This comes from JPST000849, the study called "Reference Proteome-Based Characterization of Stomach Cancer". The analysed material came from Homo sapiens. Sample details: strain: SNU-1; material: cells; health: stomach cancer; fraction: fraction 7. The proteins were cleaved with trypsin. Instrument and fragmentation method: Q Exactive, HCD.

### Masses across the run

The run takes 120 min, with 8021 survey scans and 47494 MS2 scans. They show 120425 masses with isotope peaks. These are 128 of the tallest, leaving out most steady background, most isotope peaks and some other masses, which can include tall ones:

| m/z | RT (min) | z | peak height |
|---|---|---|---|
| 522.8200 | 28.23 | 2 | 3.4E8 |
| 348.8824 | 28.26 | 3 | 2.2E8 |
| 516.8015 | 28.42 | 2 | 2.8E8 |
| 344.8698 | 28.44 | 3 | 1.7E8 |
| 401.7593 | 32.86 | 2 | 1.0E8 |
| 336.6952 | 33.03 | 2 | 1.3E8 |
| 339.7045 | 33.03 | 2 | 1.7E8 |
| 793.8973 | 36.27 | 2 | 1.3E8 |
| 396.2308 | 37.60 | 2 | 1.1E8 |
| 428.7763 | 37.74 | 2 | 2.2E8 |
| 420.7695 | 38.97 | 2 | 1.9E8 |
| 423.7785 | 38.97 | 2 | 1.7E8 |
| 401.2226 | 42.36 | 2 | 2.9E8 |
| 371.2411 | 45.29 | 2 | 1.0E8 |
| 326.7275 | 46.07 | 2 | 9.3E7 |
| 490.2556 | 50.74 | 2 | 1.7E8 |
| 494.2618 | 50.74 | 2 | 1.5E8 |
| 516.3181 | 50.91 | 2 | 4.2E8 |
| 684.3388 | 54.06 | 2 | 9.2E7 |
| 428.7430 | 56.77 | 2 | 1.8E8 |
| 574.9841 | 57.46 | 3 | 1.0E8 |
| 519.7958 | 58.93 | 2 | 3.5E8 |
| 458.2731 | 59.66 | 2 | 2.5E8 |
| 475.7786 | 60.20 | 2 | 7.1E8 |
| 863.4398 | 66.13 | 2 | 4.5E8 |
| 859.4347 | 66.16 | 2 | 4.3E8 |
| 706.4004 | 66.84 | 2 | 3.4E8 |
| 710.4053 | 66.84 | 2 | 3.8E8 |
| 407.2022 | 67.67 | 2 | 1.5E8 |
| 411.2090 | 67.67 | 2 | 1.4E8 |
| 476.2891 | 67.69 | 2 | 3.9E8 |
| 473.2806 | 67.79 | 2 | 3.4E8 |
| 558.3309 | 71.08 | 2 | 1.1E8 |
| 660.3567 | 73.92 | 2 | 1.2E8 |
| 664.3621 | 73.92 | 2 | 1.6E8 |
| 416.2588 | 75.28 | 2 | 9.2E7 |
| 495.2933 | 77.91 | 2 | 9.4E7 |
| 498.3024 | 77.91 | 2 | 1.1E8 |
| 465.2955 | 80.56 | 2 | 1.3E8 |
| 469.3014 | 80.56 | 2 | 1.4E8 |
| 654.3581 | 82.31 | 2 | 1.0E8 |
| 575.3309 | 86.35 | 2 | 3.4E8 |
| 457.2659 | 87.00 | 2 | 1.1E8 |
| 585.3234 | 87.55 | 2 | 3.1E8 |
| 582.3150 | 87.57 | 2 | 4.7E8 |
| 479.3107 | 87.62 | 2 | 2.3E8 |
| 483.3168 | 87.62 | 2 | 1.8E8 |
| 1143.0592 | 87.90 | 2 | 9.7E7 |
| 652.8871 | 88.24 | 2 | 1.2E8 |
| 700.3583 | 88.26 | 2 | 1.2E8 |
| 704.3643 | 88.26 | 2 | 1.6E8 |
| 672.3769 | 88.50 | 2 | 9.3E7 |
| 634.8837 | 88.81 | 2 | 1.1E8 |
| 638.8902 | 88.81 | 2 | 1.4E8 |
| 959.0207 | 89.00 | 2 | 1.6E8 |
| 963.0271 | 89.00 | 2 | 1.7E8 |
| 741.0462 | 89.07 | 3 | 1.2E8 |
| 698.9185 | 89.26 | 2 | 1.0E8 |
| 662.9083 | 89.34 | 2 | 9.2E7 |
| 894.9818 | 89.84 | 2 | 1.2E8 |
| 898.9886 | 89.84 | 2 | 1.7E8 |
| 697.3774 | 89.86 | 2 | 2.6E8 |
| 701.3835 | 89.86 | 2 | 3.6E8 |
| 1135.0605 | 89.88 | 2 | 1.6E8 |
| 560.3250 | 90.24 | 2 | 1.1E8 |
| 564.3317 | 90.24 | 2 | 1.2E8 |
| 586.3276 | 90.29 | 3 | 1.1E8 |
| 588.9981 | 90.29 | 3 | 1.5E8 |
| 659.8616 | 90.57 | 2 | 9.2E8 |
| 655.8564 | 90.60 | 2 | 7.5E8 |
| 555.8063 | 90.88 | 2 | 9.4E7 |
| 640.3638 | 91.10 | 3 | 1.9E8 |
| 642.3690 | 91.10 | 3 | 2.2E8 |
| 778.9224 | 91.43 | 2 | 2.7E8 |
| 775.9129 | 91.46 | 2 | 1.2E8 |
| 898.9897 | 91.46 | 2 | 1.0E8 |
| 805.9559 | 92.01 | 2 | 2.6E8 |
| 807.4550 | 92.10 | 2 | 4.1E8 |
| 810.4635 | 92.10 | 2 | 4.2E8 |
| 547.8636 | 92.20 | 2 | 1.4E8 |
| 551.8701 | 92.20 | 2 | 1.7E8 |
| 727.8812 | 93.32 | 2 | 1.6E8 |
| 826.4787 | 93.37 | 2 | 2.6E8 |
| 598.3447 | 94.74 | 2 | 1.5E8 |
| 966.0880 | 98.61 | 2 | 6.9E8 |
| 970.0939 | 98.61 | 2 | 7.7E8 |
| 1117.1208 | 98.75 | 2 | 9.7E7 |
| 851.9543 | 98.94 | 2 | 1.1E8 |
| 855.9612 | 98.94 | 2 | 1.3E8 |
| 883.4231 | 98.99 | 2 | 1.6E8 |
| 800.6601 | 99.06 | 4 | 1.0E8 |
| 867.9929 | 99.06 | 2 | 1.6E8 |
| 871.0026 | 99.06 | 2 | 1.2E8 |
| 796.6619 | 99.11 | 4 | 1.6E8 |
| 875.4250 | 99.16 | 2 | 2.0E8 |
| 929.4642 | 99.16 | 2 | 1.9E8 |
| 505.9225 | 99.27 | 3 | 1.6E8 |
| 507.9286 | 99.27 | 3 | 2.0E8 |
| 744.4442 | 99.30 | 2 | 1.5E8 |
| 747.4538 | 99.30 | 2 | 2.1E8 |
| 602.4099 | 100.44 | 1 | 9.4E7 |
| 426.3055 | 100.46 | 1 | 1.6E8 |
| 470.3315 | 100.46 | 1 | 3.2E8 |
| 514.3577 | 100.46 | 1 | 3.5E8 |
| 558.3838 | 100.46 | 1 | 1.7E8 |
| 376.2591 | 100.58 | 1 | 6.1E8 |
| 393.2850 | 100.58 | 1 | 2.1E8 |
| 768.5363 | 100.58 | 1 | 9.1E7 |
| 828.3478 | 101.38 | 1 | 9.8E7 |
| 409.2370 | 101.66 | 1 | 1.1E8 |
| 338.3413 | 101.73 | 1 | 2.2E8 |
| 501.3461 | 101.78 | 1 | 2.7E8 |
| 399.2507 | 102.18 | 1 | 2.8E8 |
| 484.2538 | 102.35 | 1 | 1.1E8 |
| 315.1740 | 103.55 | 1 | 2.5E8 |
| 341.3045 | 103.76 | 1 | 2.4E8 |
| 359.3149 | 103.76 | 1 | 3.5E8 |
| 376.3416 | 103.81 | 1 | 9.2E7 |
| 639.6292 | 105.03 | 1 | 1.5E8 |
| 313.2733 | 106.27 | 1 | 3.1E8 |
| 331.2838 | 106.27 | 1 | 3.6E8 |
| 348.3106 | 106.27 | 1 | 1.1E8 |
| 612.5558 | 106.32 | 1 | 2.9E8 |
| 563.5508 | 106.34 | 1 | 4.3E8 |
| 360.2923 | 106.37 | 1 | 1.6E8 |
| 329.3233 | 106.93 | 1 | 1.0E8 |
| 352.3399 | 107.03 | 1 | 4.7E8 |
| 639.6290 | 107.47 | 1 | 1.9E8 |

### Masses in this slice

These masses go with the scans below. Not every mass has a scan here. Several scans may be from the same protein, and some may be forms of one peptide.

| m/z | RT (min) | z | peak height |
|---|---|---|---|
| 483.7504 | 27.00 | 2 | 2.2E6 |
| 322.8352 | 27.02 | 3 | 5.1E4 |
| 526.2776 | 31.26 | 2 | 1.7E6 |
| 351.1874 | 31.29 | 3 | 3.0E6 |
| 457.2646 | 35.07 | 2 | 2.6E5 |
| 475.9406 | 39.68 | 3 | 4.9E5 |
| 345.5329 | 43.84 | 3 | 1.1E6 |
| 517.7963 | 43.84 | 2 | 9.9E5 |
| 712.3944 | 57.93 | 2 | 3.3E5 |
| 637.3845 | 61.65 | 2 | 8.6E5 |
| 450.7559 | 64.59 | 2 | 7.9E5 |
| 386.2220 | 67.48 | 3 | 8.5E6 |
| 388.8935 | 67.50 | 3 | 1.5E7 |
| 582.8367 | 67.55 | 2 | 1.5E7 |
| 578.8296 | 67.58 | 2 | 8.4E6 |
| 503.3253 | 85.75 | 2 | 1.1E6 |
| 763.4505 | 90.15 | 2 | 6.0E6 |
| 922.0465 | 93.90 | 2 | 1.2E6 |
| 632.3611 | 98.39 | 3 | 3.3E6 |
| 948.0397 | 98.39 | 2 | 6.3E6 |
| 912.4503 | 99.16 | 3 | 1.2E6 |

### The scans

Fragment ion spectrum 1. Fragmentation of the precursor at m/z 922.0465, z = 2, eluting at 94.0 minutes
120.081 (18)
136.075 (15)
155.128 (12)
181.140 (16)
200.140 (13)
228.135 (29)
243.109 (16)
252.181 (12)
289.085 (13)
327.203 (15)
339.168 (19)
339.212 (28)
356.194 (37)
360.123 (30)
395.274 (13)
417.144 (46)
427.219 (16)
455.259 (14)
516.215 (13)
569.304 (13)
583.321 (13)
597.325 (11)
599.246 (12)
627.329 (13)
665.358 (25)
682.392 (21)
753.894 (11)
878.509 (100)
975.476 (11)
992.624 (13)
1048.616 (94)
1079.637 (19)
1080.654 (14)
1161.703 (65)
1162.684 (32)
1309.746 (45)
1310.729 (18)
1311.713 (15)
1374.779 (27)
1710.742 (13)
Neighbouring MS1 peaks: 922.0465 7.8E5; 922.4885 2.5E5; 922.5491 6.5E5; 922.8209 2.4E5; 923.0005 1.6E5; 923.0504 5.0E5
Ion assignments:
| m/z | ion |
|---|---|
| 878.509 | y8 |
| 1048.616 | y10 |
| 1161.703 | y11 |
| 356.194 | b4 |
| 228.135 | b2 |
| 339.212 | y3 |
| 1374.779 | b14-NH3 |
| 665.358 | b7-NH3 |
| 682.392 | b7 |
| 339.168 | b4-NH3 |
| 243.109 | int NAG |
| 427.219 | int IPSE |
| 327.203 | int LNV |
| 200.140 | a2 |
| 583.321 | b6 |
| 252.181 | y2 |
| 155.128 | y1 |
Peptide: INAGLNVIGIPSEIISPK[+8.0142] (99%)
Protein: Pyruvate dehydrogenase phosphatase regulatory subunit, mitochondrial (PDPR, Q8NCN5)

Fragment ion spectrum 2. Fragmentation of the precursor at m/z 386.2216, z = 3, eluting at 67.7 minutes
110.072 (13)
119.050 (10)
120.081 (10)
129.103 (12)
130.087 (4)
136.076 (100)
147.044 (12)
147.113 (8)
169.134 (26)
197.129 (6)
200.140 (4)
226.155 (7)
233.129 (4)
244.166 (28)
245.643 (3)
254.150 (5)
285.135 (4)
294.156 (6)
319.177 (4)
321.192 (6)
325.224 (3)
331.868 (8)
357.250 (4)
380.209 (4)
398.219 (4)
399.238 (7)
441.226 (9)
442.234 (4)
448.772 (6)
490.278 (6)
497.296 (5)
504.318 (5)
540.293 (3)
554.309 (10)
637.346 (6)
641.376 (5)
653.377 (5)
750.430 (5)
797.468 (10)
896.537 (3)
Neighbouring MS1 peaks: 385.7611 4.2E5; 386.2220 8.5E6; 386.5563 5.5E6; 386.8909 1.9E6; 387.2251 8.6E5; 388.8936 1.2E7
Ion assignments:
| m/z | ion |
|---|---|
| 136.076 | immonium Y |
| 244.166 | y2 |
| 169.134 | int PV-CO |
| 110.072 | immonium H |
| 129.103 | y1-H2O |
| 120.081 | immonium F |
| 797.468 | y7 |
| 441.226 | int GVHF |
| 331.868 | y9+++ |
| 147.113 | y1 |
| 399.238 | y7++ |
| 226.155 | y2-H2O |
| 490.278 | int PVGVH |
| 197.129 | int PV |
| 448.772 | y8++ |
| 294.156 | int GVH |
| 321.192 | y5++ |
| 637.346 | int PVGVHF |
| 497.296 | y9++ |
| 504.318 | y4 |
| 254.150 | int PVG |
| 641.376 | y5 |
| 398.219 | int HFL |
| 285.135 | int HF |
| 130.087 | y1-NH3 |
| 233.129 | a2 |
| 357.250 | y3 |
| 896.537 | y8 |
Peptide: YPVGVHFLPK (99%)
Protein: Adenosylhomocysteinase (AHCY, P23526)

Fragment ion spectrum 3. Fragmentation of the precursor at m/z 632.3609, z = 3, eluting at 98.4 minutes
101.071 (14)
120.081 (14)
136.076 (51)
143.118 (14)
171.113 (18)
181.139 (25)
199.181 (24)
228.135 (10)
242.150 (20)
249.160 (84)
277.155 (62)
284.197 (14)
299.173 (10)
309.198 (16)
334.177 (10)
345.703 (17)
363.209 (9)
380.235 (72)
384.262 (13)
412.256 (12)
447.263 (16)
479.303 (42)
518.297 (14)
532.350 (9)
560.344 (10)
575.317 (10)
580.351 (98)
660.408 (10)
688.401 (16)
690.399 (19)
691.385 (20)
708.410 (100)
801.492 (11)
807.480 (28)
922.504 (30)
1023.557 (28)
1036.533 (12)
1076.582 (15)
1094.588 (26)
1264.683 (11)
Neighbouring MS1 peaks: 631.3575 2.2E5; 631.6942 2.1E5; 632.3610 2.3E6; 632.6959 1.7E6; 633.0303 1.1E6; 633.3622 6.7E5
Ion assignments:
| m/z | ion |
|---|---|
| 708.410 | y6 |
| 580.351 | y5 |
| 249.160 | a2 |
| 380.235 | y3 |
| 277.155 | b2 |
| 136.076 | immonium Y |
| 479.303 | y4 |
| 922.504 | y8 |
| 1023.557 | y9 |
| 807.480 | y7 |
| 1094.588 | y10 |
| 181.139 | y1 |
| 242.150 | int GLA |
| 691.385 | y6-NH3 |
| 690.399 | y6-H2O |
| 171.113 | int IG |
| 345.703 | y6-H2O++ |
| 309.198 | y2 |
| 688.401 | b7 |
| 447.263 | b4 |
| 1076.582 | y10-H2O |
| 143.118 | int IG-CO |
| 284.197 | int IGL |
| 101.071 | immonium Q |
| 801.492 | b8 |
| 1264.683 | y12 |
| 228.135 | int VQ |
| 299.173 | int VAQ |
| 660.408 | a7 |
| 560.344 | b5 |
| 334.177 | int YIG |
| 363.209 | y3-NH3 |
| 532.350 | a5 |
Peptide: LYIGLAGLATDVQTVAQR[+6.0201] (99%)
Protein: Proteasome subunit beta type-3 (PSMB3, P49720)

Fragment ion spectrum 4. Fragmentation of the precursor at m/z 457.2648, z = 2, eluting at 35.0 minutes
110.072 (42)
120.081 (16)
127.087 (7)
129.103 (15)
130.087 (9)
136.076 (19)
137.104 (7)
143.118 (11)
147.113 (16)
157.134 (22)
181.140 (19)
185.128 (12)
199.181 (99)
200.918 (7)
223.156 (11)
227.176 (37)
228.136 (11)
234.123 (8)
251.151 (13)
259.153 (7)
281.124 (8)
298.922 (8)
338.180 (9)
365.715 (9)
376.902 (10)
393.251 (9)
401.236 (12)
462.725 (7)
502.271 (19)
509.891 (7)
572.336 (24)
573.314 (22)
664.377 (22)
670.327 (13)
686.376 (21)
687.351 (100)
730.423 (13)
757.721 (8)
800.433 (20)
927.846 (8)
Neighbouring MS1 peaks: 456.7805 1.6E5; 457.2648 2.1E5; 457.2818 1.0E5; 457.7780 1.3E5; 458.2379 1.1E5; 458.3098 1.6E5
Ion assignments:
| m/z | ion |
|---|---|
| 687.351 | y6 |
| 199.181 | a2 |
| 227.176 | b2 |
| 573.314 | y5 |
| 800.433 | y7 |
| 502.271 | y4 |
| 181.140 | y1 |
| 136.076 | immonium Y |
| 670.327 | y6-NH3 |
| 228.136 | int LN |
Peptide: LLNASAYR[+6.0201] (99%)
Protein: ARF GTPase-activating protein GIT1 (GIT1, Q9Y2X7)

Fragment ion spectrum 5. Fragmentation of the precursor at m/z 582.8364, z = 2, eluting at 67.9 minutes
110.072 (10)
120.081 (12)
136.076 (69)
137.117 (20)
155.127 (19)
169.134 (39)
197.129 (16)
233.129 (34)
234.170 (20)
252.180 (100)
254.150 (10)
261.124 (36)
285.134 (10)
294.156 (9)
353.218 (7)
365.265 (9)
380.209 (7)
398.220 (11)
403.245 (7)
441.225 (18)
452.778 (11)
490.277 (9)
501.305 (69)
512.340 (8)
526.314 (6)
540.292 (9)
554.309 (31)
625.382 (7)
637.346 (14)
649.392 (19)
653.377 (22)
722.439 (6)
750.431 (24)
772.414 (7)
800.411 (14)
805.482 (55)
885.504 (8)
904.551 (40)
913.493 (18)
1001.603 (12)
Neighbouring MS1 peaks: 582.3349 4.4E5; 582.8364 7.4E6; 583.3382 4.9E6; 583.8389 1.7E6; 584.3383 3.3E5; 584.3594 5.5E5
Compared with scan 2, this peptide measures about 8.02 Da heavier. Moved by the same mass: scan 2's y1 to 155.127, y2 to 252.180, y3 to 365.265, y5 to 649.392, y7 to 805.482.
Ion assignments:
| m/z | ion |
|---|---|
| 252.180 | y2 |
| 136.076 | immonium Y |
| 501.305 | y9++ |
| 805.482 | y7 |
| 904.551 | y8 |
| 169.134 | int PV-CO |
| 261.124 | b2 |
| 233.129 | a2 |
| 234.170 | y2-H2O |
| 137.117 | y1-H2O |
| 155.127 | y1 |
| 649.392 | y5 |
| 913.493 | b8 |
| 441.225 | int GVHF |
| 197.129 | int PV |
| 637.346 | int PVGVHF |
| 800.411 | b7 |
| 120.081 | immonium F |
| 1001.603 | y9 |
| 452.778 | y8++ |
| 398.220 | int HFL |
| 285.134 | int HF |
| 254.150 | int PVG |
| 110.072 | immonium H |
| 294.156 | int GVH |
| 490.277 | int PVGVH |
| 365.265 | y3 |
| 885.504 | a8 |
| 403.245 | y7++ |
| 772.414 | a7 |
| 353.218 | int PVGV |
Peptide: YPVGVHFLPK[+8.0142] (99%)
Protein: Adenosylhomocysteinase (AHCY, P23526)

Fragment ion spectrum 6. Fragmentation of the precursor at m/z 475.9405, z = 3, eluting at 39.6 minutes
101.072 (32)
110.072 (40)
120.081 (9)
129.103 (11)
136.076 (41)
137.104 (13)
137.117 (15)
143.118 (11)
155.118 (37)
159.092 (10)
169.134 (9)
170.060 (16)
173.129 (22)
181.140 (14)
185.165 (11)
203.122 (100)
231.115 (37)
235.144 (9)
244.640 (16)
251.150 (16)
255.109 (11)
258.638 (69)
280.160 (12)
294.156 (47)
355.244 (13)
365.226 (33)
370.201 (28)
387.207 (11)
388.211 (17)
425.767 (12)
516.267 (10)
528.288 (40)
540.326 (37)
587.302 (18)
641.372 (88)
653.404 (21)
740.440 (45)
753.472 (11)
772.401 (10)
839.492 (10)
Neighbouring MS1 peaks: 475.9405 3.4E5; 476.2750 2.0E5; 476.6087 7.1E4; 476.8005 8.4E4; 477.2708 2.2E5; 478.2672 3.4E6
Ion assignments:
| m/z | ion |
|---|---|
| 258.638 | b4++ |
| 294.156 | b5++ |
| 740.440 | y7 |
| 110.072 | immonium H |
| 540.326 | y5 |
| 101.072 | immonium Q |
| 370.201 | b3-H2O |
| 653.404 | y6 |
| 587.302 | b5 |
| 388.211 | b3 |
| 251.150 | b2 |
| 137.117 | y1-H2O |
| 355.244 | y3 |
| 387.207 | b7++ |
| 516.267 | b4 |
Peptide: HLHQAVSIGQSLK[+8.0142] (99%)
Protein: Dystonin (DST, Q03001)

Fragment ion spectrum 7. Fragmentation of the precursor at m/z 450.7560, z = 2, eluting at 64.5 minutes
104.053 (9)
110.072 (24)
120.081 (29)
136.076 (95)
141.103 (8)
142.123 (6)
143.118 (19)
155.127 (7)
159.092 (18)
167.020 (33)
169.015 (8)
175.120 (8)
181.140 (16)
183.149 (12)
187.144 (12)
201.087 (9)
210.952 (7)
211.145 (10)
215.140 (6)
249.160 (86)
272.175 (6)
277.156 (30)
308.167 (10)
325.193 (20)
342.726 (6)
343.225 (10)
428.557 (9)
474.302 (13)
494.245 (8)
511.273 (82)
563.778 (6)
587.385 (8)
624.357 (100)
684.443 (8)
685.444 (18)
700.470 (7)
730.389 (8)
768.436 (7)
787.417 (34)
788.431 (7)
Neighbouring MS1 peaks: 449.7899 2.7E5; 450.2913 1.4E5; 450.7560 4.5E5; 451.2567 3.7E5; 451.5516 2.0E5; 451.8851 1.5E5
Ion assignments:
| m/z | ion |
|---|---|
| 624.357 | y5 |
| 136.076 | immonium Y |
| 249.160 | a2 |
| 511.273 | y4 |
| 787.417 | y6 |
| 277.156 | b2 |
| 325.193 | y3 |
| 159.092 | immonium W |
| 181.140 | y1 |
| 308.167 | y3-NH3 |
| 494.245 | y4-NH3 |
Peptide: LYIWSGR[+6.0201] (99%)
Protein: Host cell factor 1 (HCFC1, P51610)

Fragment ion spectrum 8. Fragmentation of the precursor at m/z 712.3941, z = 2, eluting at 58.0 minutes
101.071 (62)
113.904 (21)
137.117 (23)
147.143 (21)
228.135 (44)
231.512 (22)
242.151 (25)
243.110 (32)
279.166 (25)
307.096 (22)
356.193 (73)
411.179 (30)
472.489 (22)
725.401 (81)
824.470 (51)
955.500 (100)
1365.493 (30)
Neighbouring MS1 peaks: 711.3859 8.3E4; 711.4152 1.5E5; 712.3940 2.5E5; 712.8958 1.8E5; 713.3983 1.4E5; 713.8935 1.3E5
Ion assignments:
| m/z | ion |
|---|---|
| 725.401 | y8 |
| 356.193 | b3 |
| 101.071 | immonium Q |
| 824.470 | y9 |
| 228.135 | b2 |
| 243.110 | int NQ |
| 242.151 | int QI |
| 137.117 | y1-H2O |
Peptide: LNQIMVGTGNGLAK[+8.0142] (90%)
Protein: WD repeat-containing protein 70 (WDR70, Q9NW82)

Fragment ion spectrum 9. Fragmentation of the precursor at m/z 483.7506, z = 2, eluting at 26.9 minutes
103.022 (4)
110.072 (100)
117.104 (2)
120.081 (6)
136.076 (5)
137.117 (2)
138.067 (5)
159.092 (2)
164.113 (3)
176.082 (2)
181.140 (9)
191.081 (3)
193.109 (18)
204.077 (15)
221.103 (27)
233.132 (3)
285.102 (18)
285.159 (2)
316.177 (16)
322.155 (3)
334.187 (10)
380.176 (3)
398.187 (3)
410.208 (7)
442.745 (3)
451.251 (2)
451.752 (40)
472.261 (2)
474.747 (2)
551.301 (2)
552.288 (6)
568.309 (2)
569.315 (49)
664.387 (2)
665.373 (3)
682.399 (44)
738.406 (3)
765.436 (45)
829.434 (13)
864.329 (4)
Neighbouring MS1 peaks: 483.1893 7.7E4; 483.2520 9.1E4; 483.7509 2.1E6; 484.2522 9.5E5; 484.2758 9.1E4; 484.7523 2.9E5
Ion assignments:
| m/z | ion |
|---|---|
| 110.072 | immonium H |
| 569.315 | y5 |
| 765.436 | y7-CH4SO |
| 682.399 | y6 |
| 451.752 | precursor-CH4SO++ |
| 221.103 | b2-CH4SO |
| 285.102 | b2 |
| 829.434 | y7 |
| 334.187 | b3-CH4SO |
| 181.140 | y1 |
| 120.081 | immonium F |
| 552.288 | y5-NH3 |
| 398.187 | b3 |
| 164.113 | y1-NH3 |
| 665.373 | y6-NH3 |
| 380.176 | b3-H2O |
| 551.301 | y5-H2O |
| 285.159 | y5++ |
| 664.387 | y6-H2O |
| 474.747 | precursor-H2O++ |
| 472.261 | y4 |
Peptide: HM[+15.9949]LPSGFR[+6.0201] (99%)
Protein: Large ribosomal subunit protein eL32 (RPL32, P62910)

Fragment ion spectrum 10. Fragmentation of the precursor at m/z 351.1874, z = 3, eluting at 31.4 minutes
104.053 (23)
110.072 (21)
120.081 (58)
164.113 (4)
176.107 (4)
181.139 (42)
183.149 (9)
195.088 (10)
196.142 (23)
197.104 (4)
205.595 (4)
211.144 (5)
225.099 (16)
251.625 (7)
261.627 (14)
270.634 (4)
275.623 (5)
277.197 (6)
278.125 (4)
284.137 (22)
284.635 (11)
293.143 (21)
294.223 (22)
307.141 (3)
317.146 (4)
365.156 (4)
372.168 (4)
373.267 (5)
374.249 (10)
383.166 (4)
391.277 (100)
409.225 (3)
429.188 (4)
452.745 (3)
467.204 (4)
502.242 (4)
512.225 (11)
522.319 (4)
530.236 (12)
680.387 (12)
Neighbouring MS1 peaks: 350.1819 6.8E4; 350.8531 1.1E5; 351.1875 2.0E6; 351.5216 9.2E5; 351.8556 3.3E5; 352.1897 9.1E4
Ion assignments:
| m/z | ion |
|---|---|
| 391.277 | y3 |
| 120.081 | immonium F |
| 181.139 | y1 |
| 196.142 | y3++ |
| 104.053 | immonium M |
| 294.223 | y2 |
| 110.072 | immonium H |
| 225.099 | int SH |
| 680.387 | y6 |
| 530.236 | b5 |
| 512.225 | b5-H2O |
| 374.249 | y3-NH3 |
| 195.088 | int HG |
| 183.149 | int PL-CO |
| 277.197 | y2-NH3 |
| 211.144 | int PL |
| 373.267 | y3-H2O |
| 522.319 | y4 |
| 502.242 | a5 |
| 164.113 | y1-NH3 |
| 372.168 | b3 |
| 383.166 | int SHGT |
| 429.188 | b4 |
| 197.104 | int SH-CO |
| 409.225 | y7++ |
| 452.745 | y8++ |
Peptide: FSHGTMPLR[+6.0201] (99%)
Protein: Very-long-chain enoyl-CoA reductase (TECR, Q9NZ01)

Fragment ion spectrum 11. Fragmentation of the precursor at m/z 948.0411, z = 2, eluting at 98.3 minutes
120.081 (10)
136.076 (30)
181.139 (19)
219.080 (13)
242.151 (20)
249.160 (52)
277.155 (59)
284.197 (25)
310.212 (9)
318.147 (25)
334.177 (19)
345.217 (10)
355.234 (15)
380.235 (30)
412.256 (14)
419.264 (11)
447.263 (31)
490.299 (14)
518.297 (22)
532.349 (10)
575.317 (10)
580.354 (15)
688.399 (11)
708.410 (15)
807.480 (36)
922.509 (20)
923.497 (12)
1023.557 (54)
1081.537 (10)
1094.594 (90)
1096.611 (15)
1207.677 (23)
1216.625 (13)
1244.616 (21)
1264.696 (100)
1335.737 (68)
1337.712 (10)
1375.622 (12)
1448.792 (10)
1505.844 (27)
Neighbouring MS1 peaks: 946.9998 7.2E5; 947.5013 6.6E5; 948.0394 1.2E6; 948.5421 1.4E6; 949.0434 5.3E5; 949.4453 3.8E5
The same neutral mass as scan 3, in a different charge state and at about the same time. Recurring here: scan 3's y3, y5, y6, y7, y8, y9, y10 and y12.
Ion assignments:
| m/z | ion |
|---|---|
| 1264.696 | y12 |
| 1094.594 | y10 |
| 1335.737 | y13 |
| 277.155 | b2 |
| 1023.557 | y9 |
| 249.160 | a2 |
| 807.480 | y7 |
| 447.263 | b4 |
| 136.076 | immonium Y |
| 380.235 | y3 |
| 1505.844 | y15 |
| 284.197 | int IGL |
| 1207.677 | y11 |
| 242.151 | int GLA |
| 922.509 | y8 |
| 334.177 | int YIG |
| 181.139 | y1 |
| 708.410 | y6 |
| 580.354 | y5 |
| 355.234 | int IGLA |
| 688.399 | b7 |
| 419.264 | a4 |
Peptide: LYIGLAGLATDVQTVAQR[+6.0201] (99%)
Protein: Proteasome subunit beta type-3 (PSMB3, P49720)

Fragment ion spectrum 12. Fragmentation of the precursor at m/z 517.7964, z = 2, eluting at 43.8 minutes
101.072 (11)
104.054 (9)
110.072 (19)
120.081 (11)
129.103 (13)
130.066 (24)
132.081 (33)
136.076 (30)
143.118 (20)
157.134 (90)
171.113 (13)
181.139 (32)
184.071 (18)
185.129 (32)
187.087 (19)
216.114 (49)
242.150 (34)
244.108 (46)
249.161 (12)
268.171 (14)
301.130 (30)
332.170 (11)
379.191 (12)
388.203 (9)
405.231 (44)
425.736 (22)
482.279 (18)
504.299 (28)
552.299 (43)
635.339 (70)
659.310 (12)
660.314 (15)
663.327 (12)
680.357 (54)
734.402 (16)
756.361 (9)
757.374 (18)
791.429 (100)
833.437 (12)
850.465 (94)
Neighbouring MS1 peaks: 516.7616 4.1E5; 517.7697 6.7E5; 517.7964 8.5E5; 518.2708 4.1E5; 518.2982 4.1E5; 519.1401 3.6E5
Ion assignments:
| m/z | ion |
|---|---|
| 850.465 | y7 |
| 157.134 | a2 |
| 680.357 | y5 |
| 405.231 | y3 |
| 552.299 | y4 |
| 242.150 | b3 |
| 181.139 | y1 |
| 185.129 | b2 |
| 425.736 | y7++ |
| 143.118 | int LG-CO |
| 110.072 | immonium H |
| 482.279 | y8++ |
| 268.171 | y2 |
| 171.113 | int LG |
| 663.327 | y5-NH3 |
| 833.437 | y7-NH3 |
| 120.081 | immonium F |
| 332.170 | y5-NH3++ |
| 101.072 | immonium Q |
| 388.203 | y3-NH3 |
Peptide: ALGLQFHSR[+6.0201] (99%)
Protein: Mitochondrial import inner membrane translocase subunit TIM44 (TIMM44, O43615)

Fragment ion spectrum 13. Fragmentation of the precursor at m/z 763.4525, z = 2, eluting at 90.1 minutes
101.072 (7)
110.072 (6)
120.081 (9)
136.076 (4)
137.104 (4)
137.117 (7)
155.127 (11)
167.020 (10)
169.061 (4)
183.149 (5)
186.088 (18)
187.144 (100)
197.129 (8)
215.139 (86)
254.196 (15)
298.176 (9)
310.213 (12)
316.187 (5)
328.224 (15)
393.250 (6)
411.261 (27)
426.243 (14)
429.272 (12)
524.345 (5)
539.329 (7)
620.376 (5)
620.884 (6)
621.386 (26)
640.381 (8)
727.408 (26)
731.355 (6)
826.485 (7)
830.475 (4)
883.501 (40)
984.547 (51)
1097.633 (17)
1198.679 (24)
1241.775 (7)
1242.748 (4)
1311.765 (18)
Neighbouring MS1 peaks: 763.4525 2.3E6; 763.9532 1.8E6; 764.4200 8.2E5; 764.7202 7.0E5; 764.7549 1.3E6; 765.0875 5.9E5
Ion assignments:
| m/z | ion |
|---|---|
| 187.144 | a2 |
| 215.139 | b2 |
| 984.547 | y10 |
| 883.501 | y9 |
| 411.261 | b4-H2O |
| 727.408 | y7 |
| 1198.679 | y12 |
| 1311.765 | y13 |
| 1097.633 | y11 |
| 328.224 | b3 |
| 254.196 | y2 |
| 426.243 | y4 |
| 429.272 | b4 |
| 310.213 | b3-H2O |
| 155.127 | y1 |
| 298.176 | int TLT-H2O |
| 197.129 | b2-H2O |
| 640.381 | y6 |
| 826.485 | y8 |
| 539.329 | y5 |
| 137.117 | y1-H2O |
| 524.345 | b5-H2O |
| 316.187 | int TLT |
Peptide: TILTLTGVSTLGDVK[+8.0142] (99%)
Protein: Glycerol-3-phosphate phosphatase (PGP, A6NDG6)

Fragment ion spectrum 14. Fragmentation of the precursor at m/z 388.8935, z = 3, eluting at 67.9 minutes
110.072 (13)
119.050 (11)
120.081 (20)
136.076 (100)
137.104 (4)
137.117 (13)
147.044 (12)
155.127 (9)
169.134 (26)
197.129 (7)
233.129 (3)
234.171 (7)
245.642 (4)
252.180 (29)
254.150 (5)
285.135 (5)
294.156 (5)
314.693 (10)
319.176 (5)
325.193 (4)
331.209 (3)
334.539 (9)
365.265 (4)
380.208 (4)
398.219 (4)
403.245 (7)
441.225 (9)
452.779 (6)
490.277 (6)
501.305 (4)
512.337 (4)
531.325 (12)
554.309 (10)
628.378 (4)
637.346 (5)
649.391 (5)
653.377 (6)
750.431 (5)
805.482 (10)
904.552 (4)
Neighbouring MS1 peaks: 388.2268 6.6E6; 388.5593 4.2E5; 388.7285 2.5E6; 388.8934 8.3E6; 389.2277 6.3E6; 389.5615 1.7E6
The same neutral mass as scan 5, at another charge and at about the same time. Shared peaks include scan 5's y2, y3, y5, y7, y7++, y8, y8++ and y9++.
Ion assignments:
| m/z | ion |
|---|---|
| 136.076 | immonium Y |
| 252.180 | y2 |
| 169.134 | int PV-CO |
| 120.081 | immonium F |
| 110.072 | immonium H |
| 137.117 | y1-H2O |
| 805.482 | y7 |
| 334.539 | y9+++ |
| 155.127 | y1 |
| 441.225 | int GVHF |
| 234.171 | y2-H2O |
| 403.245 | y7++ |
| 197.129 | int PV |
| 452.779 | y8++ |
| 490.277 | int PVGVH |
| 637.346 | int PVGVHF |
| 294.156 | int GVH |
| 285.135 | int HF |
| 254.150 | int PVG |
| 649.391 | y5 |
| 512.337 | y4 |
| 398.219 | int HFL |
| 501.305 | y9++ |
| 365.265 | y3 |
| 904.552 | y8 |
| 233.129 | a2 |
Peptide: YPVGVHFLPK[+8.0142] (99%)
Protein: Adenosylhomocysteinase (AHCY, P23526)

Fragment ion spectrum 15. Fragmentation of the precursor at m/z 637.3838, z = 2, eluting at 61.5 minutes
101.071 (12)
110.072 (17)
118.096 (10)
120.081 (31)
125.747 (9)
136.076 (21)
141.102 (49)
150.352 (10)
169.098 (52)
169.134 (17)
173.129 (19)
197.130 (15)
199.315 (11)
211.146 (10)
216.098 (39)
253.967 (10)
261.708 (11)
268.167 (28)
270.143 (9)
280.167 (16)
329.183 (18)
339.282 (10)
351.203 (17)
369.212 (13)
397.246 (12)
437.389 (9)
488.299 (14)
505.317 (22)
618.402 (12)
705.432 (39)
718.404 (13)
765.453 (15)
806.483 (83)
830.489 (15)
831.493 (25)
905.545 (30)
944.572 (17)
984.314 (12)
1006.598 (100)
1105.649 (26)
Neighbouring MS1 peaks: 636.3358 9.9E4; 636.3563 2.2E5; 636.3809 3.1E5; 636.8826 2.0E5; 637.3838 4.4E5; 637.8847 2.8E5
Ion assignments:
| m/z | ion |
|---|---|
| 1006.598 | y10 |
| 806.483 | y8 |
| 169.098 | b2 |
| 141.102 | a2 |
| 705.432 | y7 |
| 905.545 | y9 |
| 268.167 | b3 |
| 1105.649 | y11 |
| 505.317 | y5 |
| 351.203 | b4-H2O |
| 169.134 | int PV-CO |
| 197.130 | int PV |
| 488.299 | y5-NH3 |
| 369.212 | b4 |
| 397.246 | int PVTV |
| 618.402 | y6 |
| 211.146 | int LP |
Peptide: APVTVTSLPAGVR[+6.0201] (99%)
Protein: Host cell factor 1 (HCFC1, P51610)

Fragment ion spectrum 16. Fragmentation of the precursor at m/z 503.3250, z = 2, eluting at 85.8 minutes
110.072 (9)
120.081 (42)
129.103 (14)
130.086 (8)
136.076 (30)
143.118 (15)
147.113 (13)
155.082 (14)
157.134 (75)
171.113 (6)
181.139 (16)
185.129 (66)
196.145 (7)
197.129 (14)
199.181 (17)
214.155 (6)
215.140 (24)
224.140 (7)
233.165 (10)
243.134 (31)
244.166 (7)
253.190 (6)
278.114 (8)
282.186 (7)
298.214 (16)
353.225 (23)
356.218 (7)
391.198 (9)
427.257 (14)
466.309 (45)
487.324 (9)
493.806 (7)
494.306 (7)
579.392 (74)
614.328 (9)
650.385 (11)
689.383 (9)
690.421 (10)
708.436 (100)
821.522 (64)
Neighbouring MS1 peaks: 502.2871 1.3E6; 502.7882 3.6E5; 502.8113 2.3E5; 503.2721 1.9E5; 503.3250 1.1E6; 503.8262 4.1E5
Ion assignments:
| m/z | ion |
|---|---|
| 708.436 | y6 |
| 157.134 | a2 |
| 579.392 | y5 |
| 185.129 | b2 |
| 821.522 | y7 |
| 466.309 | y4 |
| 243.134 | int IE |
| 215.140 | int IE-CO |
| 353.225 | y3 |
| 181.139 | y1 |
| 298.214 | b3 |
| 427.257 | b4 |
| 690.421 | y6-H2O |
| 356.218 | int LIE |
| 282.186 | y2 |
Peptide: ALIEILATR[+6.0201] (99%)
Protein: Annexin A6 (ANXA6, P08133)

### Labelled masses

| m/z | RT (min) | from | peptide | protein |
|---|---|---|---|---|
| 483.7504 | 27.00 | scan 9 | HM[+15.9949]LPSGFR[+6.0201] | RPL32 |
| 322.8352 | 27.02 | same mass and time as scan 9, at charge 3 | HM[+15.9949]LPSGFR[+6.0201] | RPL32 |
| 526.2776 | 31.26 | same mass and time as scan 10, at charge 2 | FSHGTMPLR[+6.0201] | TECR |
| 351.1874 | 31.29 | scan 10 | FSHGTMPLR[+6.0201] | TECR |
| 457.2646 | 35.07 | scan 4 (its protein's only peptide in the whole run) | LLNASAYR[+6.0201] | GIT1 (rests on one peptide) |
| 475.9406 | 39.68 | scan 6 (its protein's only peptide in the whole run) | HLHQAVSIGQSLK[+8.0142] | DST (rests on one peptide) |
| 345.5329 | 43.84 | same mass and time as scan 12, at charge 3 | ALGLQFHSR[+6.0201] | TIMM44 |
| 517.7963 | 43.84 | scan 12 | ALGLQFHSR[+6.0201] | TIMM44 |
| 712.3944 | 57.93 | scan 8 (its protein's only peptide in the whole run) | LNQIMVGTGNGLAK[+8.0142] | WDR70 (rests on one peptide) |
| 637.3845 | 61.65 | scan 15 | APVTVTSLPAGVR[+6.0201] | HCFC1 |
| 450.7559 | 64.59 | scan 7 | LYIWSGR[+6.0201] | HCFC1 |
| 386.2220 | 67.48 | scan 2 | YPVGVHFLPK | AHCY |
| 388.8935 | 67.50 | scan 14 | YPVGVHFLPK[+8.0142] | AHCY |
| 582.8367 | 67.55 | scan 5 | YPVGVHFLPK[+8.0142] | AHCY |
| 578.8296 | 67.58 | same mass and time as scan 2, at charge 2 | YPVGVHFLPK | AHCY |
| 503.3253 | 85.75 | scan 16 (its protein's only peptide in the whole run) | ALIEILATR[+6.0201] | ANXA6 (rests on one peptide) |
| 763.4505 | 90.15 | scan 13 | TILTLTGVSTLGDVK[+8.0142] | PGP |
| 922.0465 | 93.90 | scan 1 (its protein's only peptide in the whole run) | INAGLNVIGIPSEIISPK[+8.0142] | PDPR (rests on one peptide) |
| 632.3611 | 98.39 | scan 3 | LYIGLAGLATDVQTVAQR[+6.0201] | PSMB3 |
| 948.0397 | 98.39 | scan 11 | LYIGLAGLATDVQTVAQR[+6.0201] | PSMB3 |
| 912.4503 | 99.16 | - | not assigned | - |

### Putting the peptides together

- Scans 7 and 15: 2 peptides of Host cell factor 1 (HCFC1, P51610). These scans cover residues 334-340 and 512-524 of its 2035 residues.